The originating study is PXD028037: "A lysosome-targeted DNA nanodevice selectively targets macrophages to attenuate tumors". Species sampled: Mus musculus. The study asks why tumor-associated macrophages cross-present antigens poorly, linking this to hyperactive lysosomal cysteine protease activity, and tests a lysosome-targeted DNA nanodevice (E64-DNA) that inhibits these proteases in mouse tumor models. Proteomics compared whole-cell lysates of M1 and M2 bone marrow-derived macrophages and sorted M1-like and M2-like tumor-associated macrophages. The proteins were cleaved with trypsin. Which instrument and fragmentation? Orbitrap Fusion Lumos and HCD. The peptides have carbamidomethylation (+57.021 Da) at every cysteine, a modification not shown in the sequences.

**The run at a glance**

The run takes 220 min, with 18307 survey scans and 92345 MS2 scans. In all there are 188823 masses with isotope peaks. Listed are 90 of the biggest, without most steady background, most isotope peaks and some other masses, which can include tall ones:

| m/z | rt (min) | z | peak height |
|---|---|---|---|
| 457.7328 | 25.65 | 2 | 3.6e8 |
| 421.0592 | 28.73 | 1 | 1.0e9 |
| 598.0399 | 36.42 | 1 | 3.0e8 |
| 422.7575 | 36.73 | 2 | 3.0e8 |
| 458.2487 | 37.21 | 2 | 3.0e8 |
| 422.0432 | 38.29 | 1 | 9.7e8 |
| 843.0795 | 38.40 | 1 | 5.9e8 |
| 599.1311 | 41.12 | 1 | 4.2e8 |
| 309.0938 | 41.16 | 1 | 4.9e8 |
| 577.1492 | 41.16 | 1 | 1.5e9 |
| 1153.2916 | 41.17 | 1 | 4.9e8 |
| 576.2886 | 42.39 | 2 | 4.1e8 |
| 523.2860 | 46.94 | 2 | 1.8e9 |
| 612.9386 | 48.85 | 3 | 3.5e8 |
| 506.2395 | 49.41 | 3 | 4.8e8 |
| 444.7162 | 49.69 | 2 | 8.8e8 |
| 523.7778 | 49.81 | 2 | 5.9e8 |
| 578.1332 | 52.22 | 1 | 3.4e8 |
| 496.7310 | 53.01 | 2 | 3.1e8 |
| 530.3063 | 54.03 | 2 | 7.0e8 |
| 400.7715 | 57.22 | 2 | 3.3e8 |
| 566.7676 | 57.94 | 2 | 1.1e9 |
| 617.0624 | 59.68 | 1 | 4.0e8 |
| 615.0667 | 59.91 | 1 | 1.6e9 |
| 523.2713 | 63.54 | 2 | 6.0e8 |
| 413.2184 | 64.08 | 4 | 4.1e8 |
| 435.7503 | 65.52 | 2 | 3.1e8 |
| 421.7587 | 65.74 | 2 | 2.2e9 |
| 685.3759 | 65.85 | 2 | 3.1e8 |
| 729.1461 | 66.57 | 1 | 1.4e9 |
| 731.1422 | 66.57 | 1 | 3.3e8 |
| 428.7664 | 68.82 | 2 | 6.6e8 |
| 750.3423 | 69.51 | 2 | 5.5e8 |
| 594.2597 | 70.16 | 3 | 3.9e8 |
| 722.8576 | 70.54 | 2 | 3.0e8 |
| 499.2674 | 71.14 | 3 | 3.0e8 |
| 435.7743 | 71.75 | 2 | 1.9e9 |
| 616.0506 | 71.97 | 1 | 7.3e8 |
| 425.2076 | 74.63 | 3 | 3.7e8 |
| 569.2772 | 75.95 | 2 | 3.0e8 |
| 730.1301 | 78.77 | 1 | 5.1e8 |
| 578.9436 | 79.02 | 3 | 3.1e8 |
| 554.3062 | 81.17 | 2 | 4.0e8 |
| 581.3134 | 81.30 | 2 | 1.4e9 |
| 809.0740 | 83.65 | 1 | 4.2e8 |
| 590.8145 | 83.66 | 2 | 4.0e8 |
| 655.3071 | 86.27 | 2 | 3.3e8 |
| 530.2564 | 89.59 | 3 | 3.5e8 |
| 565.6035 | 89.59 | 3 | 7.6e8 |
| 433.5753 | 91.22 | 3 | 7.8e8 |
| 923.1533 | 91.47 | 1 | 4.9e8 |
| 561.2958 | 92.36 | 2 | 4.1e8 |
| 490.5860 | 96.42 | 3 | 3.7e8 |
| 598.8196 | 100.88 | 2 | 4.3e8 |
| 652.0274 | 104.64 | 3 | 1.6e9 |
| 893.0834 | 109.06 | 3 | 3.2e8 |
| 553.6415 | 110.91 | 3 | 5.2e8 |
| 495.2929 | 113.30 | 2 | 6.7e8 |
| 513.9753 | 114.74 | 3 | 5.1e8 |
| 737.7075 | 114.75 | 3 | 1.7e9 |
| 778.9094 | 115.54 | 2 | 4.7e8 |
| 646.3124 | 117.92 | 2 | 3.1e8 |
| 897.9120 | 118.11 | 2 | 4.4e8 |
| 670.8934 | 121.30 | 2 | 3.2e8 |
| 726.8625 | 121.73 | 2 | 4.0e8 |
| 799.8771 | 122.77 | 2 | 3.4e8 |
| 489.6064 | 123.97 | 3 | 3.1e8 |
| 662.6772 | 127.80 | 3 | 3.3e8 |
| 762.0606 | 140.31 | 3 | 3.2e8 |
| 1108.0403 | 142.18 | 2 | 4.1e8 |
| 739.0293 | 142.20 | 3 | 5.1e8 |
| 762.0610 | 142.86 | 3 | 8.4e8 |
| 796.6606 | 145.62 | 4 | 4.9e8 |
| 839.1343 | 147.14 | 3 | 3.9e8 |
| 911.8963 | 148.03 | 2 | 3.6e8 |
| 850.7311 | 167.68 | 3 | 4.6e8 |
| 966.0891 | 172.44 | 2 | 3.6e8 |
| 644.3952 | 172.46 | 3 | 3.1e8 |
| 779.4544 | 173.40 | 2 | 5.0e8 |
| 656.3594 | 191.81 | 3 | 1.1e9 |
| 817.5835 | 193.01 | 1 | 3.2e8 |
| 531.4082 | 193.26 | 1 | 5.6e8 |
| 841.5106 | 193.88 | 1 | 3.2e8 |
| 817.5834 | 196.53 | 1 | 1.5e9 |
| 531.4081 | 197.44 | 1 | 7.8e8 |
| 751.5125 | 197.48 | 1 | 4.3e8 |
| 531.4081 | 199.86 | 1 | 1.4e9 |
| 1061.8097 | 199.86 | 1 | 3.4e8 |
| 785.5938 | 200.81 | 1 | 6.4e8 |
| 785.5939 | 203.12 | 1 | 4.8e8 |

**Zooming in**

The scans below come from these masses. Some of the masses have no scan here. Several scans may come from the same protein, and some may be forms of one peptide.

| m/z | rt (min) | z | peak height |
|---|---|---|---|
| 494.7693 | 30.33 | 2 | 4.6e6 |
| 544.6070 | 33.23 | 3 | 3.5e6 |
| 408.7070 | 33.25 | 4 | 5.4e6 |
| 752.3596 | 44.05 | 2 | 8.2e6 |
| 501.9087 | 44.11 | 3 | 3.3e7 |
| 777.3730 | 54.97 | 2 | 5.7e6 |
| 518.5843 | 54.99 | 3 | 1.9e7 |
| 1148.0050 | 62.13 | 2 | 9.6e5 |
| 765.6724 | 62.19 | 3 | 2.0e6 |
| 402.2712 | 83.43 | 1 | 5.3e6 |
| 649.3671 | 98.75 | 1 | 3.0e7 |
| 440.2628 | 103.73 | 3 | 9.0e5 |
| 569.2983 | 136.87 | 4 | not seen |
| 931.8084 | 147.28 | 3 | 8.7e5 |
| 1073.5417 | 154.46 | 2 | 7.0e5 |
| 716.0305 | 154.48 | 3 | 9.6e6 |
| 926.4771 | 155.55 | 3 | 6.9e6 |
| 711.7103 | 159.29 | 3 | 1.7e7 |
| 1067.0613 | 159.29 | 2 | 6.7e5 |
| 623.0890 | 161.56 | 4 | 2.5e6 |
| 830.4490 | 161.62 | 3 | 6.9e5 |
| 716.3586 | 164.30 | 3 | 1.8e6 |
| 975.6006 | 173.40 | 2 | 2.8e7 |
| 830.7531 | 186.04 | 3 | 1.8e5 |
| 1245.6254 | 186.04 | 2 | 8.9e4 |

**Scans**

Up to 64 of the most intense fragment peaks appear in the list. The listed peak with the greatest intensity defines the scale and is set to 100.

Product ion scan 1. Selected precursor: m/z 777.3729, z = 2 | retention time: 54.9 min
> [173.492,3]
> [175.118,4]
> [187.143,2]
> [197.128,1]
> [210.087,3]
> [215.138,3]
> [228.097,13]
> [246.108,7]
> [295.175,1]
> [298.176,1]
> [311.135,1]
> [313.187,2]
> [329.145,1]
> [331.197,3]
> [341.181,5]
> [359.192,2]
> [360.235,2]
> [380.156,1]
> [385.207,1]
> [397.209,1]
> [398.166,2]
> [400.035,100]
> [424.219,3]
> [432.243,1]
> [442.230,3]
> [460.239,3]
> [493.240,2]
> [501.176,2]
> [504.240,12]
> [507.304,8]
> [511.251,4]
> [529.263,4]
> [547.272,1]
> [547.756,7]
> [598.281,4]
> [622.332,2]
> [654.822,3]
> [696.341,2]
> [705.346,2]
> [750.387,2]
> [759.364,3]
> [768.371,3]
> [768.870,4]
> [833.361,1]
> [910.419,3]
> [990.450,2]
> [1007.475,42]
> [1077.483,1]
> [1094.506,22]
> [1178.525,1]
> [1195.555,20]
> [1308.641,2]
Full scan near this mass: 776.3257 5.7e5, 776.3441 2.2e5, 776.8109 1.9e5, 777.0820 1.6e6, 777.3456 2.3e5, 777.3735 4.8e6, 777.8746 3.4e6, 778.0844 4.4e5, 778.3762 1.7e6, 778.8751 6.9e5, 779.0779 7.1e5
Hits:
  GSTLTSPCQDFGKR | 0.99
Fragment ions: y1 (175.118), internal TL-CO (187.143), internal TL-H2O (197.128), internal TL (215.138), b3-H2O (228.097), b3 (246.108), a4 (331.197), b4-H2O (341.181), b4 (359.192), y3 (360.235), a5 (432.243), b5-H2O (442.230), b5 (460.239), internal PCQD (501.176), y8++ (504.240), y4 (507.304), b6-H2O (529.263), b6 (547.272), y9++ (547.756), y10++ (598.281), y5 (622.332), y11++ (654.822), y12-H2O++ (696.341), y12++ (705.346), y6 (750.387), prec-H2O++ (768.371), prec-H2O++ 13C (768.870), y7 (910.419), y8-NH3 (990.450), y8 (1007.475), y9-NH3 (1077.483), y9 (1094.506), y10-NH3 (1178.525), y10 (1195.555), y11 (1308.641)

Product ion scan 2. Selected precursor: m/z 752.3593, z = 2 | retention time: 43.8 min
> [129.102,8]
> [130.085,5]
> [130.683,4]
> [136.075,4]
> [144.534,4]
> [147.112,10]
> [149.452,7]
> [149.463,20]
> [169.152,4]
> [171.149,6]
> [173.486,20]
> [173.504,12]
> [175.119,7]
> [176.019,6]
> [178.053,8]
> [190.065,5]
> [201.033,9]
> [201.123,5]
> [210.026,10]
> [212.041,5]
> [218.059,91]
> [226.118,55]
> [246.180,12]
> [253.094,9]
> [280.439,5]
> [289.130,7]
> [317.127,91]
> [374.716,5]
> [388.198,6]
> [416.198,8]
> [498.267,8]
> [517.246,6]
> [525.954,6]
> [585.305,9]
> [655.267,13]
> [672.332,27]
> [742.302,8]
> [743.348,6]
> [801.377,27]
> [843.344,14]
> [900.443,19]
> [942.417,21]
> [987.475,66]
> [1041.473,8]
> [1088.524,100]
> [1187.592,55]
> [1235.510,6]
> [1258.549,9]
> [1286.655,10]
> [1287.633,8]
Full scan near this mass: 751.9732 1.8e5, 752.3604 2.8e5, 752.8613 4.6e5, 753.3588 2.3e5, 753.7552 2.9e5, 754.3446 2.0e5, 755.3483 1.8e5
Hits:
  GCVVTSVESSHDVK | 0.99
Fragment ions: y1-H2O (129.102), y1-NH3 (130.085), y1 (147.112), a2 (190.065), internal VT (201.123), b2 (218.059), y2 (246.180), internal HD (253.094), a3 (289.130), b3 (317.127), b4 (416.198), y4 (498.267), b5 (517.246), y5 (585.305), y6 (672.332), prec-H2O++ (743.348), y7 (801.377), y8 (900.443), y9 (987.475), y10 (1088.524), y11 (1187.592), b12 (1258.549), y12 (1286.655)

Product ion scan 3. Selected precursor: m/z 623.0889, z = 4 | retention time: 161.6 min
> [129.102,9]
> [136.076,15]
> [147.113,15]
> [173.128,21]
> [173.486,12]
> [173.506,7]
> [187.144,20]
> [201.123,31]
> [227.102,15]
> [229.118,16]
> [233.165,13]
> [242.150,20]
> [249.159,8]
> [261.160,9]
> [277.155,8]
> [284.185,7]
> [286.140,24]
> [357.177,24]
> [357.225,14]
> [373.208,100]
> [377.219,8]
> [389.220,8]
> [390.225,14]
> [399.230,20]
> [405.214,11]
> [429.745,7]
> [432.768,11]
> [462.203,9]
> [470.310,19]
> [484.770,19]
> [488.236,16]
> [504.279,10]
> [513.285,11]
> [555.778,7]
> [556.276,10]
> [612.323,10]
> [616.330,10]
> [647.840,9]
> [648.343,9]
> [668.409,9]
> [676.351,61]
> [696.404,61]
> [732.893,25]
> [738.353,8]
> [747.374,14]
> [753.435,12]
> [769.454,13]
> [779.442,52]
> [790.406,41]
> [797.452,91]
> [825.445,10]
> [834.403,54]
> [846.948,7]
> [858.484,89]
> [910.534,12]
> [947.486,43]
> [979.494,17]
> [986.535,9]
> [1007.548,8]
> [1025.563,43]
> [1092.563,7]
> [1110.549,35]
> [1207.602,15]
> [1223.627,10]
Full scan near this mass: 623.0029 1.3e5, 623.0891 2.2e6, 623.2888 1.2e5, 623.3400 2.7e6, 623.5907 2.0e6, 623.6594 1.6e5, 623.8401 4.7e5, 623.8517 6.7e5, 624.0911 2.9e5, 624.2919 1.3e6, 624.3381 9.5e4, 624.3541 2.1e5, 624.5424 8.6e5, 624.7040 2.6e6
Hits:
  SIRLPETIDLGALYLSMKDPEK | 0.99
Fragment ions: y1-H2O (129.102), imm Y (136.076), y1 (147.113), a2 (173.128), b2 (201.123), internal PE (227.102), internal ID (229.118), internal LGA (242.150), internal LY-CO (249.159), internal LY (277.155), b5++ (284.185), internal DLG (286.140), internal DLGA (357.177), b3 (357.225), y3 (373.208), b7-H2O++ (390.225), b7++ (399.230), internal GALY (405.214), internal SMKD (462.203), b4 (470.310), y4 (488.236), b9-H2O++ (504.279), b9++ (513.285), y9++ (555.778), y9++ 13C (556.276), y10++ (612.323), y5 (616.330), y11++ (647.840), y11++ 13C (648.343), a6 (668.409), y12++ (676.351), b6 (696.404), y13++ (732.893), y6 (747.374), a7 (769.454), b7-H2O (779.442), y14++ (790.406), b7 (797.452), y7 (834.403), y15++ (846.948), b8 (910.534), y8 (947.486), b9-H2O (1007.548), b9 (1025.563), y9 (1110.549), y10 (1223.627)

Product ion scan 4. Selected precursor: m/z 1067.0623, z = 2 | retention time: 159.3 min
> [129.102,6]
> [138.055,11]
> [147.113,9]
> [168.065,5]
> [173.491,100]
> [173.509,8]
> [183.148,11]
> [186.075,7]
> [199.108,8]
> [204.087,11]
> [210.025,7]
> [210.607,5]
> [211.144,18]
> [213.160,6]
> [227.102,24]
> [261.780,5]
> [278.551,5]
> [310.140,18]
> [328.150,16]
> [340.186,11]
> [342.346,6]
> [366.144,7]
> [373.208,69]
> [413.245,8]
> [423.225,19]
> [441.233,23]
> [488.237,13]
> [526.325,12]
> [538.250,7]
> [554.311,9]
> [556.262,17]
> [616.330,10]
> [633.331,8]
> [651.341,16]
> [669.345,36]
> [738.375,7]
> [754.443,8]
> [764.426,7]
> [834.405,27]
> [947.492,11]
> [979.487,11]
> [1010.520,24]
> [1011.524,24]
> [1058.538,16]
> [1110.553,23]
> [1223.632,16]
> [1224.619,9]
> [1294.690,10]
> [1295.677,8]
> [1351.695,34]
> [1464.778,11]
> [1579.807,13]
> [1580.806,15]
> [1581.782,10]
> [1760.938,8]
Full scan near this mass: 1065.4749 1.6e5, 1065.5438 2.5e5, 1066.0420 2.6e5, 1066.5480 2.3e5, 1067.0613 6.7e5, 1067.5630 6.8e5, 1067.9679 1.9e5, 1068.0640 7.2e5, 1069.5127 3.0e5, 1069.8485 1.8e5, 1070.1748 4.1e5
Relative to scan 3, this peptide measures about 356.22 Da lighter. The peaks in common include that scan's y1, y3, y4, y5, y7, y8, y9 and y10. Moved by the same mass: scan 3's b6 to 340.186 (b3 here), b7 to 441.233 (b4 here), b8 to 554.311 (b5 here), b9 to 669.345 (b6 here).
Hits:
  LPETIDLGALYLSMKDPEK | 0.99
Fragment ions: y1-H2O (129.102), y1 (147.113), a2 (183.148), internal PE-CO (199.108), b2 (211.144), internal PE (227.102), internal PET-H2O (310.140), internal PET (328.150), b3 (340.186), y3 (373.208), b4-H2O (423.225), b4 (441.233), y4 (488.237), a5 (526.325), b5 (554.311), internal PETID (556.262), y5 (616.330), b6-H2O (651.341), b6 (669.345), b7-H2O (764.426), y7 (834.405), y8 (947.492), y18++ (1010.520), prec-NH3++ (1058.538), y9 (1110.553), y10 (1223.632), y12 (1351.695), y13 (1464.778), y14 (1579.807), y14 13C (1580.806)

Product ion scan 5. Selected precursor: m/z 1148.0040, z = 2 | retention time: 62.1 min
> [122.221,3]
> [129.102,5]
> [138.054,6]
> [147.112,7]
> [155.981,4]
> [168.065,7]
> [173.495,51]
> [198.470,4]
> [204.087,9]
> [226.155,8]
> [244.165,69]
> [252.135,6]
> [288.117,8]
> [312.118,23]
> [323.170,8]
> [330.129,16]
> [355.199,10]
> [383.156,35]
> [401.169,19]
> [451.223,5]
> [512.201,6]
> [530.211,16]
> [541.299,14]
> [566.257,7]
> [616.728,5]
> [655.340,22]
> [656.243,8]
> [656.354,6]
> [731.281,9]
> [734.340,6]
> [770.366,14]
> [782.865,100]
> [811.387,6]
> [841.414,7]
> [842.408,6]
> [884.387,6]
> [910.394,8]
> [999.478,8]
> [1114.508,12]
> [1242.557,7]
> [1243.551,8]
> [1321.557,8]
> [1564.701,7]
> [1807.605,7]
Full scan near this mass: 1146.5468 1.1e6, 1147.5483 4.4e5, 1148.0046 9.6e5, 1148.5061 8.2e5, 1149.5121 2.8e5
Hits:
  [+42.0106]-AESAESGGPPGAQDSAADGGPAEPK | 0.99
Fragment ions: y1-H2O (129.102), y1 (147.112), y2-H2O (226.155), y2 (244.165), internal GPP (252.135), internal ESA (288.117), b3-H2O (312.118), internal PPGA (323.170), b3 (330.129), y3-H2O (355.199), b4-H2O (383.156), b4 (401.169), b5-H2O (512.201), b5 (530.211), y5 (541.299), internal PPGAQD (566.257), y7 (655.340), b7-H2O (656.243), b8 (731.281), y16++ (734.340), y8 (770.366), y17++ (782.865), y18++ (811.387), y9 (841.414), y11 (999.478), y12 (1114.508), y13 (1242.557), y13 13C (1243.551), y17 (1564.701)

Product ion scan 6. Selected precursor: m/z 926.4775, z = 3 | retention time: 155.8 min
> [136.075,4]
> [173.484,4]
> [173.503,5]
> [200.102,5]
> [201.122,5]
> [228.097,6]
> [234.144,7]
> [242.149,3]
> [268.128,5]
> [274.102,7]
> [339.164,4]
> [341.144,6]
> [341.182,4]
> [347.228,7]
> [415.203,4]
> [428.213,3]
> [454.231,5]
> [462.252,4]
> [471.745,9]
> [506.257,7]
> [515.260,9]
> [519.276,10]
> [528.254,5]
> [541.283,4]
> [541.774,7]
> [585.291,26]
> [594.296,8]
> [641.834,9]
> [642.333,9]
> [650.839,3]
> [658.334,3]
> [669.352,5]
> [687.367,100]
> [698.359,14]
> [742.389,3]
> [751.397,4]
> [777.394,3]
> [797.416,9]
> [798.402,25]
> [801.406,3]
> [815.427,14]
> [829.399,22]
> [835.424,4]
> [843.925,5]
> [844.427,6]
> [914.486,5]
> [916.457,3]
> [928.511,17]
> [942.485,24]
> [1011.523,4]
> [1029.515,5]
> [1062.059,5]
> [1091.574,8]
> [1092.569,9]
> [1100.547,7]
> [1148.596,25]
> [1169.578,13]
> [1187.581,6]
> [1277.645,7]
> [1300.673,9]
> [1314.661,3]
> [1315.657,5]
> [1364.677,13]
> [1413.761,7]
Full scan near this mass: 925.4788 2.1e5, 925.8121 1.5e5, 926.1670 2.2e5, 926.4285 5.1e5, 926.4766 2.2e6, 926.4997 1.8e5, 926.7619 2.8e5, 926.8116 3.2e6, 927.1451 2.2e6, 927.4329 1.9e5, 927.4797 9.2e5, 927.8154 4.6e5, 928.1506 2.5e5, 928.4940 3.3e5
Hits:
  NRQEGLMISASLLSEGYLQPAGDLSK | 0.99
Fragment ions: imm Y (136.075), internal IS (201.122), y2 (234.144), internal LQ (242.149), internal SEG (274.102), internal PAGD (341.144), y3 (347.228), b7++ (415.203), internal QEGL (428.213), internal PAGDL (454.231), y4 (462.252), b8++ (471.745), b9-H2O++ (506.257), b9++ (515.260), y5 (519.276), b4 (528.254), b10-H2O++ (541.774), b11-H2O++ (585.291), b11++ (594.296), b12-H2O++ (641.834), b12-H2O++ 13C (642.333), b12++ (650.839), y7-H2O (669.352), y7 (687.367), b6 (698.359), b14-NH3++ (742.389), y8-H2O (797.416), y8-NH3 (798.402), a7 (801.406), y8 (815.427), b7 (829.399), b16++ (843.925), b16++ 13C (844.427), a8 (914.486), b17-H2O++ (916.457), y9 (928.511), b8 (942.485), b9 (1029.515), y10 (1091.574), y10 13C (1092.569), b10 (1100.547), y11 (1148.596), b11-H2O (1169.578), b11 (1187.581), y12 (1277.645), b12 (1300.673), y13 (1364.677), b13 (1413.761)

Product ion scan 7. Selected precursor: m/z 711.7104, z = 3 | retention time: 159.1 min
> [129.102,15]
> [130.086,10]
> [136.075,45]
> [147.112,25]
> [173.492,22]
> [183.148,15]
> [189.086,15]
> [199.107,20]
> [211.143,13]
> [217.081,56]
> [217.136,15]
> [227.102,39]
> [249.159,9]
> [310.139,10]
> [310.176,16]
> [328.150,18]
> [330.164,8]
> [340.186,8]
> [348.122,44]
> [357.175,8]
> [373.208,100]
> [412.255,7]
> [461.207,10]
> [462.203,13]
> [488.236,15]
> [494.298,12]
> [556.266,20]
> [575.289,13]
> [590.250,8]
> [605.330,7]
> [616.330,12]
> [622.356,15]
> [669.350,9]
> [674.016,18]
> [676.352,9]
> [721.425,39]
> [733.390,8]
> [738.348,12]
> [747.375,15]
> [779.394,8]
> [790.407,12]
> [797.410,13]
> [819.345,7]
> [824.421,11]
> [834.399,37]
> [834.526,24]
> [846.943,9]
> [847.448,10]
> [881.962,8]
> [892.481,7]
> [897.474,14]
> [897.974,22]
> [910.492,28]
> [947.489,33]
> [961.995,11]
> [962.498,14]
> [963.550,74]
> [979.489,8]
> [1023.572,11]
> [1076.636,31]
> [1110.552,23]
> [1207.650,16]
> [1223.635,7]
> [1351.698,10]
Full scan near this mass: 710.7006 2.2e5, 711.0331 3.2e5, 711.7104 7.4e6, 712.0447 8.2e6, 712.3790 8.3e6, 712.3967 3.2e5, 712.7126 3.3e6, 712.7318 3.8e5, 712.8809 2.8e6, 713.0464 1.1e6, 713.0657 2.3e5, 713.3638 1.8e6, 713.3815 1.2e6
Same neutral mass as scan 4, in a different charge state and at about the same time. Shared peaks include scan 4's y3, y4, y5, y7, y8, y9, y10 and y12.
Hits:
  LPETIDLGALYLSMKDPEK | 0.99
Fragment ions: y1-H2O (129.102), y1-NH3 (130.086), imm Y (136.075), y1 (147.112), a2 (183.148), b2 (211.143), internal PET-H2O (310.139), internal PET (328.150), internal TID (330.164), b3 (340.186), internal DLGA (357.175), y3 (373.208), internal SMKD (462.203), y4 (488.236), internal PETID (556.266), y5 (616.330), b6 (669.350), y18+++ (674.016), y12++ (676.352), y6 (747.375), y14++ (790.407), y7 (834.399), y15++ (846.943), y15++ 13C (847.448), b9-H2O (892.481), y16++ (897.474), y16++ 13C (897.974), b9 (910.492), y8 (947.489), y17++ (961.995), y17++ 13C (962.498), b10 (1023.572), y9 (1110.552), y10 (1223.635), y12 (1351.698)

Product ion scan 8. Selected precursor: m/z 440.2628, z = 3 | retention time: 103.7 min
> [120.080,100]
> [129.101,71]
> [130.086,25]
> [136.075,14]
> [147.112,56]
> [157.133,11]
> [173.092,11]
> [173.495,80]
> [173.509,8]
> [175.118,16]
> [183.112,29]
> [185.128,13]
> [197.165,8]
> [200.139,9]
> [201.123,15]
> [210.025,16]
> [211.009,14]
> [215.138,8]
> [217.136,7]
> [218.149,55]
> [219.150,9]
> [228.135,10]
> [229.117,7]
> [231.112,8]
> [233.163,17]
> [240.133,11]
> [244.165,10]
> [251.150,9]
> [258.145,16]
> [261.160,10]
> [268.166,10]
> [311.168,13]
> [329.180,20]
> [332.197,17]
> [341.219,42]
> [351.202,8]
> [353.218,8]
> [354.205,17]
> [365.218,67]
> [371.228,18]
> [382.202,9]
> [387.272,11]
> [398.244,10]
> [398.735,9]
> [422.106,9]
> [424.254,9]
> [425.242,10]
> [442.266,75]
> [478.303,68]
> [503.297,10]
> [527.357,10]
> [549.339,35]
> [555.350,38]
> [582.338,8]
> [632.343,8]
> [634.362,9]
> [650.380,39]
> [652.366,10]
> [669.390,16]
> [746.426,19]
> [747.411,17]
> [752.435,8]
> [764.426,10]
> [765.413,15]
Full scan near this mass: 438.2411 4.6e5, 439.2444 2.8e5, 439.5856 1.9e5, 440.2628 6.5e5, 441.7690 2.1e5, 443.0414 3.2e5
Hits:
  KELALNTALFAK | 0.99
Fragment ions: imm F (120.080), y1-H2O (129.101), y1-NH3 (130.086), y1 (147.112), internal LA-CO (157.133), internal TA (173.092), y3++ (183.112), internal LA (185.128), y2-H2O (200.139), y2-NH3 (201.123), y2 (218.149), internal LN (228.135), internal LF-CO (233.163), b2-H2O (240.133), b2 (258.145), internal LF (261.160), internal LNT-H2O (311.168), internal LNT (329.180), internal ALF (332.197), b3-H2O (353.218), b3-NH3 (354.205), y3 (365.218), b3 (371.228), b4-H2O (424.254), b4-NH3 (425.242), b4 (442.266), y4 (478.303), a5 (527.357), y5 (549.339), b5 (555.350), y6 (650.380), b6-NH3 (652.366), b6 (669.390), y7-H2O (746.426), y7-NH3 (747.411), b7-H2O (752.435), y7 (764.426)

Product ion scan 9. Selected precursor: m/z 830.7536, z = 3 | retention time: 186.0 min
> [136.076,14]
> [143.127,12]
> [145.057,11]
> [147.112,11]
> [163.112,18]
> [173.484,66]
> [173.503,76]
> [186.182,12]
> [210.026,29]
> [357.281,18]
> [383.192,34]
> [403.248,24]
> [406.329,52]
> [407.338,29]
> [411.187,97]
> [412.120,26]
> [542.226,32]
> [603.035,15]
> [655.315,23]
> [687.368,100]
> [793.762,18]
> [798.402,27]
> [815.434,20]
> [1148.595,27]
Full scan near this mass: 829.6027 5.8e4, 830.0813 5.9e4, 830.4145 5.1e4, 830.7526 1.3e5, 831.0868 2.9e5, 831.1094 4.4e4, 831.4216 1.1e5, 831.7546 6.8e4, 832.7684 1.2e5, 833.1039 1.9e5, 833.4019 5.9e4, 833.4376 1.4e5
Compared with scan 6, the neutral mass is about 287.17 Da lighter. Recurring here: scan 6's y7, y8 and y11. Shifted by that mass: that scan's b6 to 411.187 (b4 here), b7 to 542.226 (b5 here), b8 to 655.315 (b6 here).
Hits:
  [-17.0265]-QEGLMISASLLSEGYLQPAGDLSK | 0.90
Fragment ions: imm Y (136.076), y1 (147.112), a4 (383.192), b4 (411.187), b5 (542.226), b6 (655.315), y7 (687.368), y8-NH3 (798.402), y8 (815.434), y11 (1148.595)

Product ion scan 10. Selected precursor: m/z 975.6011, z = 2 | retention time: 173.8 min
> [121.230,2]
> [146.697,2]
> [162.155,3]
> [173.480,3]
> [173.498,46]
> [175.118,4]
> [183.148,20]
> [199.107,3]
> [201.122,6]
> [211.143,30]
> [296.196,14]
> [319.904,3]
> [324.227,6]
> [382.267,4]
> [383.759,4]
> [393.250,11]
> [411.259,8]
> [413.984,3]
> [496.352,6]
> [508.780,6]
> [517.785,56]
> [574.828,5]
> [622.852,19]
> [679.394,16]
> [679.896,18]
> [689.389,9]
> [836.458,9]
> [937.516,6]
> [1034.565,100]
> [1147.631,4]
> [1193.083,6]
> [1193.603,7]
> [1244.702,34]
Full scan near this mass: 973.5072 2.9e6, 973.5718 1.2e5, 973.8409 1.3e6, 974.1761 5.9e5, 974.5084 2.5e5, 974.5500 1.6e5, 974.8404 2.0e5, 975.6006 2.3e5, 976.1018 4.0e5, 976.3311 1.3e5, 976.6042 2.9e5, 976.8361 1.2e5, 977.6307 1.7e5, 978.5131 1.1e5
Hits: not identified

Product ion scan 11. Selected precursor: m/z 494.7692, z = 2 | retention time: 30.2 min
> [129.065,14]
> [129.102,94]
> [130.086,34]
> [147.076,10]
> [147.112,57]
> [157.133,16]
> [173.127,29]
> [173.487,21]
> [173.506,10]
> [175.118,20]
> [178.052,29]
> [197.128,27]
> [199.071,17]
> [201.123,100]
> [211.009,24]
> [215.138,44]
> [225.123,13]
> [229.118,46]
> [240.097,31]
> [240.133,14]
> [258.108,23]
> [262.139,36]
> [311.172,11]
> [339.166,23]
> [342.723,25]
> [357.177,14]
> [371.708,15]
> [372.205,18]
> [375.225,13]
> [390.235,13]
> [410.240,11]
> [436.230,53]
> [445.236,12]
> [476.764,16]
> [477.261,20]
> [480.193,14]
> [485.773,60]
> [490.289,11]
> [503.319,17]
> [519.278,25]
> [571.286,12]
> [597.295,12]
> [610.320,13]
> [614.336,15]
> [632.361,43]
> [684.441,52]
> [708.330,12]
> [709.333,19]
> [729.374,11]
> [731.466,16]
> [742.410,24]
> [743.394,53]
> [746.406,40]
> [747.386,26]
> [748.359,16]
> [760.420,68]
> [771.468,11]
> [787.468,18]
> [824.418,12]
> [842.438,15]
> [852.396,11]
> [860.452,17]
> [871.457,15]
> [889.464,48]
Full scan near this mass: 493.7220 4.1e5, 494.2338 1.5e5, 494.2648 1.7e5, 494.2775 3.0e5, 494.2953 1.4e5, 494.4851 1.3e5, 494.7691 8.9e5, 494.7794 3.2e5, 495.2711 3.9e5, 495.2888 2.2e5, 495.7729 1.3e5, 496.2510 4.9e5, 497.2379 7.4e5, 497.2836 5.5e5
Hits:
  ELNLEKDK | 0.99
Fragment ions: y1-H2O (129.102), y1-NH3 (130.086), y1 (147.112), a2 (215.138), b2-H2O (225.123), y2 (262.139), b3-H2O (339.166), b3 (357.177), y3 (390.235), y4 (519.278), y5 (632.361), y6-NH3 (729.374), y6 (746.406), b7-H2O (824.418)

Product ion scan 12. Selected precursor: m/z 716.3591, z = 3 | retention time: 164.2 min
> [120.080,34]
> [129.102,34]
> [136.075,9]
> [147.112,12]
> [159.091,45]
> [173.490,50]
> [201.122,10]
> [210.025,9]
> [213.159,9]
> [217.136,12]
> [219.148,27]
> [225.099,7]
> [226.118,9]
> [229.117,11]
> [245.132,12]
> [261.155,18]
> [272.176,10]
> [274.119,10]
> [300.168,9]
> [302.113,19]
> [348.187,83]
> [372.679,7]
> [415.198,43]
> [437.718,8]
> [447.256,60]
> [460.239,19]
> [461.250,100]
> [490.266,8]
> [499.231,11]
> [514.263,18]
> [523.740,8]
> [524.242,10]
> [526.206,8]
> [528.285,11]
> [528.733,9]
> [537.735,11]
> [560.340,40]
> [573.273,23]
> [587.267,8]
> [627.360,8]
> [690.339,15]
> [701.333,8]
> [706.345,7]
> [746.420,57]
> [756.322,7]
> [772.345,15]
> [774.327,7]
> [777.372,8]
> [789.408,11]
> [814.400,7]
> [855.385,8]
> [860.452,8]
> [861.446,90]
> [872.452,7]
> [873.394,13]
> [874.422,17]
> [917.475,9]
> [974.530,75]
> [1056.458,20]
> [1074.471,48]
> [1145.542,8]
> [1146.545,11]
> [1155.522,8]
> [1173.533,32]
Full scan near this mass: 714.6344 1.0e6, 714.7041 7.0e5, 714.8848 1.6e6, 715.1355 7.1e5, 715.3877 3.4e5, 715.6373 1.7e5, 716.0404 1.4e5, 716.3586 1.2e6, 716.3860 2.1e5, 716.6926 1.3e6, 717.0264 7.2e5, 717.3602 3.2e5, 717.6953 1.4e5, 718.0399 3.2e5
Hits:
  VFN[+0.9840]HCLTGSGVIDWLVSNK | 0.95
Fragment ions: imm F (120.080), y1-H2O (129.102), y1 (147.112), imm W (159.091), internal ID-CO (201.122), internal VI (213.159), a2 (219.148), internal ID (229.117), y2 (261.155), internal WL-CO (272.176), internal DW-CO (274.119), internal WL (300.168), internal DW (302.113), y3 (348.187), internal IDW (415.198), y4 (447.256), b4 (499.231), internal VIDW (514.263), internal N[+0.9840]HCL (526.206), internal IDWL (528.285), b10-H2O++ (528.733), b10++ (537.735), y5 (560.340), b11++ (587.267), b13++ (701.333), y6 (746.420), b6 (772.345), b7-H2O (855.385), y7 (861.446), b7 (873.394), y8 (974.530), b10-H2O (1056.458), b10 (1074.471), a11 (1145.542), a11 13C (1146.545), b11-H2O (1155.522), b11 (1173.533)

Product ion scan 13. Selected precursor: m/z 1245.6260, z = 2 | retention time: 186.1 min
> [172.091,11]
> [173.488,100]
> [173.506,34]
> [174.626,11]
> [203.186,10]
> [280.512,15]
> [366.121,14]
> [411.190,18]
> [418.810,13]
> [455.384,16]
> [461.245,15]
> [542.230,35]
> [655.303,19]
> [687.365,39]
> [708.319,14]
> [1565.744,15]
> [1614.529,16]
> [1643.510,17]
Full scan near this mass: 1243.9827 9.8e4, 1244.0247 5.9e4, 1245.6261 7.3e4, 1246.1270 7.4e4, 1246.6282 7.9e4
The same neutral mass as scan 9, at another charge and at about the same time. Recurring here: scan 9's b4, b5, b6 and y7.
Hits:
  [-17.0265]-QEGLMISASLLSEGYLQPAGDLSK | 0.60
  something else | 0.40
Fragment ions: b4 (411.190), b5 (542.230), b6 (655.303), y7 (687.365)

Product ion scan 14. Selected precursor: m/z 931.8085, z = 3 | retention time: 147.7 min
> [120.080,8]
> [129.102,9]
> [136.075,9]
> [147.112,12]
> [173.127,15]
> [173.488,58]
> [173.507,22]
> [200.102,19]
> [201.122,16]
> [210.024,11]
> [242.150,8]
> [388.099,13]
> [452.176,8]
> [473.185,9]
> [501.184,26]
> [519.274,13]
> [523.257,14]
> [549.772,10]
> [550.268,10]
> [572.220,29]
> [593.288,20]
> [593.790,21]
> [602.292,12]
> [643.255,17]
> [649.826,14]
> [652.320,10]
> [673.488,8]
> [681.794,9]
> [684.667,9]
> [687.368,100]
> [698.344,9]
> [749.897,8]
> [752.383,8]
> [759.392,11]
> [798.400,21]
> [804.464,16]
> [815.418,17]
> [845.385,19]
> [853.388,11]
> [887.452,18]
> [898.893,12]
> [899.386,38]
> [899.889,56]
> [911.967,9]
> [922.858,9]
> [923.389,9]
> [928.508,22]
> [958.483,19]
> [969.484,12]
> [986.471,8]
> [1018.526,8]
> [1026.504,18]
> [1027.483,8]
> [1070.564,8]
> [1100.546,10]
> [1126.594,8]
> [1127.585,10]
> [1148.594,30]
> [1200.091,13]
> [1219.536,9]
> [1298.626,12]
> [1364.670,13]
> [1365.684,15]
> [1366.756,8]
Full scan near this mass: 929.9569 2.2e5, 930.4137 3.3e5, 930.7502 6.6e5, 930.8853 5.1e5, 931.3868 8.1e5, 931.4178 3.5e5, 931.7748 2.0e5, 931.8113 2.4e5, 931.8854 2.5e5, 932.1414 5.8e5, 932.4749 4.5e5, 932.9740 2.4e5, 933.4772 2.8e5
Relative to scan 6, the neutral mass is about 15.99 Da heavier. Shared peaks include that scan's b6, y5, y7, y8, y9, y11 and y13. Moved by the same mass, divided by the ion's charge: scan 6's b7 to 845.385, b8 to 958.483, b9++ to 523.257, b11++ to 602.292.
Hits:
  NRQEGLM[+15.9949]ISASLLSEGYLQPAGDLSK | 0.90
Fragment ions: y1-H2O (129.102), imm Y (136.075), y1 (147.112), y5 (519.274), b9++ (523.257), b10-H2O++ (549.772), b10-NH3++ (550.268), b11-H2O++ (593.288), b11-NH3++ (593.790), b11++ (602.292), b12-H2O++ (649.826), y7 (687.368), b6 (698.344), b14-H2O++ (749.897), y8-NH3 (798.400), y8 (815.418), b7 (845.385), y9 (928.508), b8 (958.483), b9-H2O (1027.483), y11 (1148.594), y13 (1364.670), y13 13C (1365.684)

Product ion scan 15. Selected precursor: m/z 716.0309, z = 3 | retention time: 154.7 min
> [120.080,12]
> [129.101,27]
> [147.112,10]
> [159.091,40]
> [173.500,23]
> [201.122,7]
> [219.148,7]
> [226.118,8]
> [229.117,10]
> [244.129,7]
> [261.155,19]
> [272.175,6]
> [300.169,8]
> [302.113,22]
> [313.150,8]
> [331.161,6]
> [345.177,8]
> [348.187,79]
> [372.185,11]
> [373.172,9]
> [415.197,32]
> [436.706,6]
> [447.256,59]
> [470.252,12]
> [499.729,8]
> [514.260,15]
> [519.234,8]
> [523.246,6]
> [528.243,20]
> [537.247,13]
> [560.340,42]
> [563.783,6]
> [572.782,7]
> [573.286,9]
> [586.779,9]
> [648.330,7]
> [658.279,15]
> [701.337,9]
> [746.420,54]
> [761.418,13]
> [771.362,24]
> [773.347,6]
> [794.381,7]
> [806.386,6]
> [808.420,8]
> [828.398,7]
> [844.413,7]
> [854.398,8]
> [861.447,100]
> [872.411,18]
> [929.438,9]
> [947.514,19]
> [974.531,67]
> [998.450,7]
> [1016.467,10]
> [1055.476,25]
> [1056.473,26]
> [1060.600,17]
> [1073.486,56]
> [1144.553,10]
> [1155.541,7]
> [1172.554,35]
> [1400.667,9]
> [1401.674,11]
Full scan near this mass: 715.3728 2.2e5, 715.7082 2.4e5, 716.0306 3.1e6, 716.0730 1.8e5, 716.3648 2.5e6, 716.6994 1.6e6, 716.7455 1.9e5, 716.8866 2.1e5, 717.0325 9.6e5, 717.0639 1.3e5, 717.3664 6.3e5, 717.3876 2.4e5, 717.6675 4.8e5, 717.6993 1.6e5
Compared with scan 12, the neutral mass is about 0.98 Da lighter. Recurring here: scan 12's y1, y2, y3, y4, y5, y6, y7 and y8. Shifted by that mass, divided by the ion's charge: that scan's b6 to 771.362, b7 to 872.411, b10 to 1073.486, b10++ to 537.247, b11 to 1172.554.
Hits:
  VFNHCLTGSGVIDWLVSNK | 0.99
Fragment ions: imm F (120.080), y1-H2O (129.101), y1 (147.112), imm W (159.091), internal ID-CO (201.122), a2 (219.148), internal ID (229.117), y2-NH3 (244.129), y2 (261.155), internal WL-CO (272.175), internal WL (300.169), internal DW (302.113), y3-NH3 (331.161), y3 (348.187), internal IDW (415.197), b7++ (436.706), y4 (447.256), b9-H2O++ (499.729), b10-H2O++ (528.243), b10++ (537.247), y5 (560.340), b11++ (586.779), b5 (658.279), y6 (746.420), b6 (771.362), y7-NH3 (844.413), b7-H2O (854.398), y7 (861.447), b7 (872.411), b8 (929.438), y8 (974.531), b9-H2O (998.450), b9 (1016.467), b10-H2O (1055.476), b10-H2O 13C (1056.473), b10 (1073.486), a11 (1144.553), b11-NH3 (1155.541), b11 (1172.554), b13 (1400.667), b13 13C (1401.674)

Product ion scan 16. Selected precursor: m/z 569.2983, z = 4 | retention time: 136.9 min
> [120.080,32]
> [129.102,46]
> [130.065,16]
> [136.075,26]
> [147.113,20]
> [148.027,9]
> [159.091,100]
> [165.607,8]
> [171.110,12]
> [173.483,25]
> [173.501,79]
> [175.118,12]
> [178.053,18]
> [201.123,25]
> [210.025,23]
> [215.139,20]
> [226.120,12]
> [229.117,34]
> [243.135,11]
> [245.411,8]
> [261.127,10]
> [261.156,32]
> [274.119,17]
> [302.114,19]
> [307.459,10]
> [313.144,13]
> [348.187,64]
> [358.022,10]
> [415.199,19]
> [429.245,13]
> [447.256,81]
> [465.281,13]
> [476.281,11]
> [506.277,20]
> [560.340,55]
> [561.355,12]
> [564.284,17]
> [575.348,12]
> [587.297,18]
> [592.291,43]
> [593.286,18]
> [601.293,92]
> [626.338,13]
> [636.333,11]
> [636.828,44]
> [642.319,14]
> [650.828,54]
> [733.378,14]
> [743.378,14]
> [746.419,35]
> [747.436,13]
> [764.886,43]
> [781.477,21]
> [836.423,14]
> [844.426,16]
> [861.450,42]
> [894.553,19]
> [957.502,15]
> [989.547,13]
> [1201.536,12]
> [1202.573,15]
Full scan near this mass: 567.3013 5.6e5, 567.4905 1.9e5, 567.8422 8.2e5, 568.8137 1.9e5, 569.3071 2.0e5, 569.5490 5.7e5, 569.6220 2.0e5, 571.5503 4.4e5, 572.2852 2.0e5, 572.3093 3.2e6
Against scan 15, this peptide measures about 128.09 Da heavier. Shared peaks include that scan's y1, y2, y3, y4, y5, y6 and y7. Shifted by that mass, divided by the ion's charge: scan 15's b10++ to 601.293 (b11++ here), b11++ to 650.828 (b12++ here).
Hits:
  KVFNHCLTGSGVIDWLVSNK | 0.99
Fragment ions: imm F (120.080), y1-H2O (129.102), y1 (147.113), imm W (159.091), internal ID-CO (201.123), internal LT (215.139), internal ID (229.117), y2 (261.156), internal DW-CO (274.119), internal DW (302.114), y3 (348.187), internal IDW (415.199), y4-H2O (429.245), y4 (447.256), y5 (560.340), b11-H2O++ (592.291), b11++ (601.293), b5 (626.338), b12-NH3++ (642.319), b12++ (650.828), y6 (746.419), b14++ (764.886), y7-NH3 (844.426), y7 (861.450), y8-NH3 (957.502)

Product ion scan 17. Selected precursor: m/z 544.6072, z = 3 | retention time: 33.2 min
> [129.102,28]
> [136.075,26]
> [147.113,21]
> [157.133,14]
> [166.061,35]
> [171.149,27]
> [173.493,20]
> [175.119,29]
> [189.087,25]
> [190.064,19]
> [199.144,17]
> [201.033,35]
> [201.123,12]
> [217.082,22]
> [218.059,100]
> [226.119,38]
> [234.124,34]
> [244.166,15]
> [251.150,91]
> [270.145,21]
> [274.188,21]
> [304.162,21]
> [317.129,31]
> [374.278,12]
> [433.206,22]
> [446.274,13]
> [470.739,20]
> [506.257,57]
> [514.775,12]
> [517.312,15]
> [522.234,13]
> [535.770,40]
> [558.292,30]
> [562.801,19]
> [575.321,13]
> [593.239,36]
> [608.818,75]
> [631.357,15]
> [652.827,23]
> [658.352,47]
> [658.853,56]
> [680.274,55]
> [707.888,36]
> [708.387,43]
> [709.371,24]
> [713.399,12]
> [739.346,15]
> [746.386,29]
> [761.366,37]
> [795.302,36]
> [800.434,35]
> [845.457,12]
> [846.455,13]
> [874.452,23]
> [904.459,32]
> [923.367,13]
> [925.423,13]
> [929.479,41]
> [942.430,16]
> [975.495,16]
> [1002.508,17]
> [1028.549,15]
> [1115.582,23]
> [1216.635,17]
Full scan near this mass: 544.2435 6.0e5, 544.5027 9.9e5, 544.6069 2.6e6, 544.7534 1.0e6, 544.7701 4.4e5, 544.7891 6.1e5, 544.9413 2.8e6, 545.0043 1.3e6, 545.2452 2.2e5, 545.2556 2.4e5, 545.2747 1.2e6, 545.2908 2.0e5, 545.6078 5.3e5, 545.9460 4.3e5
Compared with scan 2, this peptide measures about 128.10 Da heavier. Recurring here: that scan's b2, b3 and y1. Moved by the same mass: scan 2's y2 to 374.278 (y3 here), y5 to 713.399 (y6 here), y6 to 800.434 (y7 here), y7 to 929.479 (y8 here), y8 to 1028.549 (y9 here).
Hits:
  GCVVTSVESSHDVKK | 0.99
Fragment ions: y1-H2O (129.102), y1 (147.113), a2 (190.064), b2 (218.059), b3 (317.129), y3 (374.278), y9-NH3++ (506.257), y9++ (514.775), y10++ (558.292), y11++ (608.818), y12++ (658.352), y12++ 13C (658.853), y13++ (707.888), y13++ 13C (708.387), y6 (713.399), y7 (800.434), y8 (929.479), y9 (1028.549), y10 (1115.582), y11 (1216.635)
Likely co-fragmented peptide: IHPEASHPAAIQQDSCEER, 4+, precursor 544.50. Ions: y1 (175.119), b2 (251.150), y2 (304.162), y3 (433.206), y4 (593.239), y5 (680.274), y6 (795.302), y7 (923.367)

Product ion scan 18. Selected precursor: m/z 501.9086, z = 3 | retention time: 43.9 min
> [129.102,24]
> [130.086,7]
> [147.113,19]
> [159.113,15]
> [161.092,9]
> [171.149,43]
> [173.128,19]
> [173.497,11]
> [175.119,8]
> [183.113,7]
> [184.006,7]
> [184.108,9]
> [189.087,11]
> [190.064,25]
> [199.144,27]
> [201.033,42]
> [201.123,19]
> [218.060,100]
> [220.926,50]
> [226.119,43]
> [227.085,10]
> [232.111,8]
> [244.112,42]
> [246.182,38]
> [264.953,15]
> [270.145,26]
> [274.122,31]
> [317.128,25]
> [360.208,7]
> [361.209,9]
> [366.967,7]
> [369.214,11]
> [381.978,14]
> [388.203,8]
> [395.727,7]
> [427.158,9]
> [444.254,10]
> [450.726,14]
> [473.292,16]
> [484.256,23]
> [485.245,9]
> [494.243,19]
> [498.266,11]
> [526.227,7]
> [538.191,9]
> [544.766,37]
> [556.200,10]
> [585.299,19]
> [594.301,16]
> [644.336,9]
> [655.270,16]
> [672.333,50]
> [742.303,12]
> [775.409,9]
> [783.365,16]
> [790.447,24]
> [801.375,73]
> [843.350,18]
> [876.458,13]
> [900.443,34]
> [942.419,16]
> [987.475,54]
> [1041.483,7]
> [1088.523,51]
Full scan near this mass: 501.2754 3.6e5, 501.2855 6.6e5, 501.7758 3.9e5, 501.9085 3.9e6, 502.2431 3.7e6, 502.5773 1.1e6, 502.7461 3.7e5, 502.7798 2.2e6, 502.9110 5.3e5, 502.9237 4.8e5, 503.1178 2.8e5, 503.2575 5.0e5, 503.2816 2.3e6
Same neutral mass as scan 2, at another charge and at about the same time. Shared peaks include scan 2's y2, y4, y5, y6, y7, y8, y9 and y10.
Hits:
  GCVVTSVESSHDVK | 0.99
Fragment ions: y1-H2O (129.102), y1-NH3 (130.086), y1 (147.113), internal TS-CO (161.092), internal VV-CO (171.149), internal VT-CO (173.128), internal VT-H2O (183.113), internal TS (189.087), a2 (190.064), internal VV (199.144), internal VT (201.123), b2 (218.060), y2 (246.182), b3 (317.128), y3 (361.209), internal SSHD (427.158), y8++ (450.726), y9++ (494.243), y4 (498.266), y10++ (544.766), y5 (585.299), y11++ (594.301), y6 (672.333), y7-H2O (783.365), y7 (801.375), y8 (900.443), y9 (987.475), y10 (1088.523)

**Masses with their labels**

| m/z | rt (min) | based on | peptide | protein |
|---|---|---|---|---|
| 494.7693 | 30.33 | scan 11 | ELNLEKDK | Plek |
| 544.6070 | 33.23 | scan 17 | GCVVTSVESSHDVKK | Plek |
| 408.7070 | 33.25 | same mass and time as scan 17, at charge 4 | GCVVTSVESSHDVKK | Plek |
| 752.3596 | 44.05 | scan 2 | GCVVTSVESSHDVK | Plek |
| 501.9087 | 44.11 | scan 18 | GCVVTSVESSHDVK | Plek |
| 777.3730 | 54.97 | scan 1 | GSTLTSPCQDFGKR | Plek |
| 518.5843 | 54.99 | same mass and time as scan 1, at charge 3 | GSTLTSPCQDFGKR | Plek |
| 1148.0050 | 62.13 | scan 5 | [+42.0106]-AESAESGGPPGAQDSAADGGPAEPK | Ubqln1 |
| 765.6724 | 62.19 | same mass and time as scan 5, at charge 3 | [+42.0106]-AESAESGGPPGAQDSAADGGPAEPK | Ubqln1 |
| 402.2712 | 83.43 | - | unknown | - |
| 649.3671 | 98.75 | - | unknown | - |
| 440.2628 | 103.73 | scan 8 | KELALNTALFAK | Snx1 |
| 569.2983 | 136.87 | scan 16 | KVFNHCLTGSGVIDWLVSNK | Plek |
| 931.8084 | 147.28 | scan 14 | NRQEGLM[+15.9949]ISASLLSEGYLQPAGDLSK | Plek |
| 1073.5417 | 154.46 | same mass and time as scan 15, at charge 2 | VFNHCLTGSGVIDWLVSNK | Plek |
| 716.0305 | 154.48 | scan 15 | VFNHCLTGSGVIDWLVSNK | Plek |
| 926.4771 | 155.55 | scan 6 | NRQEGLMISASLLSEGYLQPAGDLSK | Plek |
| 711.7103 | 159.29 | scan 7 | LPETIDLGALYLSMKDPEK | Plek |
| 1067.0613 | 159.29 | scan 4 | LPETIDLGALYLSMKDPEK | Plek |
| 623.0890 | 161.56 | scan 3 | SIRLPETIDLGALYLSMKDPEK | Plek |
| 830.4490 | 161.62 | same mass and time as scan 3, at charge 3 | SIRLPETIDLGALYLSMKDPEK | Plek |
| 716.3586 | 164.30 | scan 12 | VFN[+0.9840]HCLTGSGVIDWLVSNK | Plek |
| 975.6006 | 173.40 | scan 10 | unknown | - |
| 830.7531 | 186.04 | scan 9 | [-17.0265]-QEGLMISASLLSEGYLQPAGDLSK | Plek |
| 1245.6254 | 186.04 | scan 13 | [-17.0265]-QEGLMISASLLSEGYLQPAGDLSK (uncertain) | Plek, if the peptide is right |

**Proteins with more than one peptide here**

- Scans 1, 2, 3, 4, 6, 7, 9, 11, 12, 14, 15, 16, 17 and 18: 10 peptides of Pleckstrin (Plek, Q9JHK5). These scans cover residues 52-65, 117-138, 142-169, 173-198 and 294-308 of its 350 residues. Scan 13 may belong here too.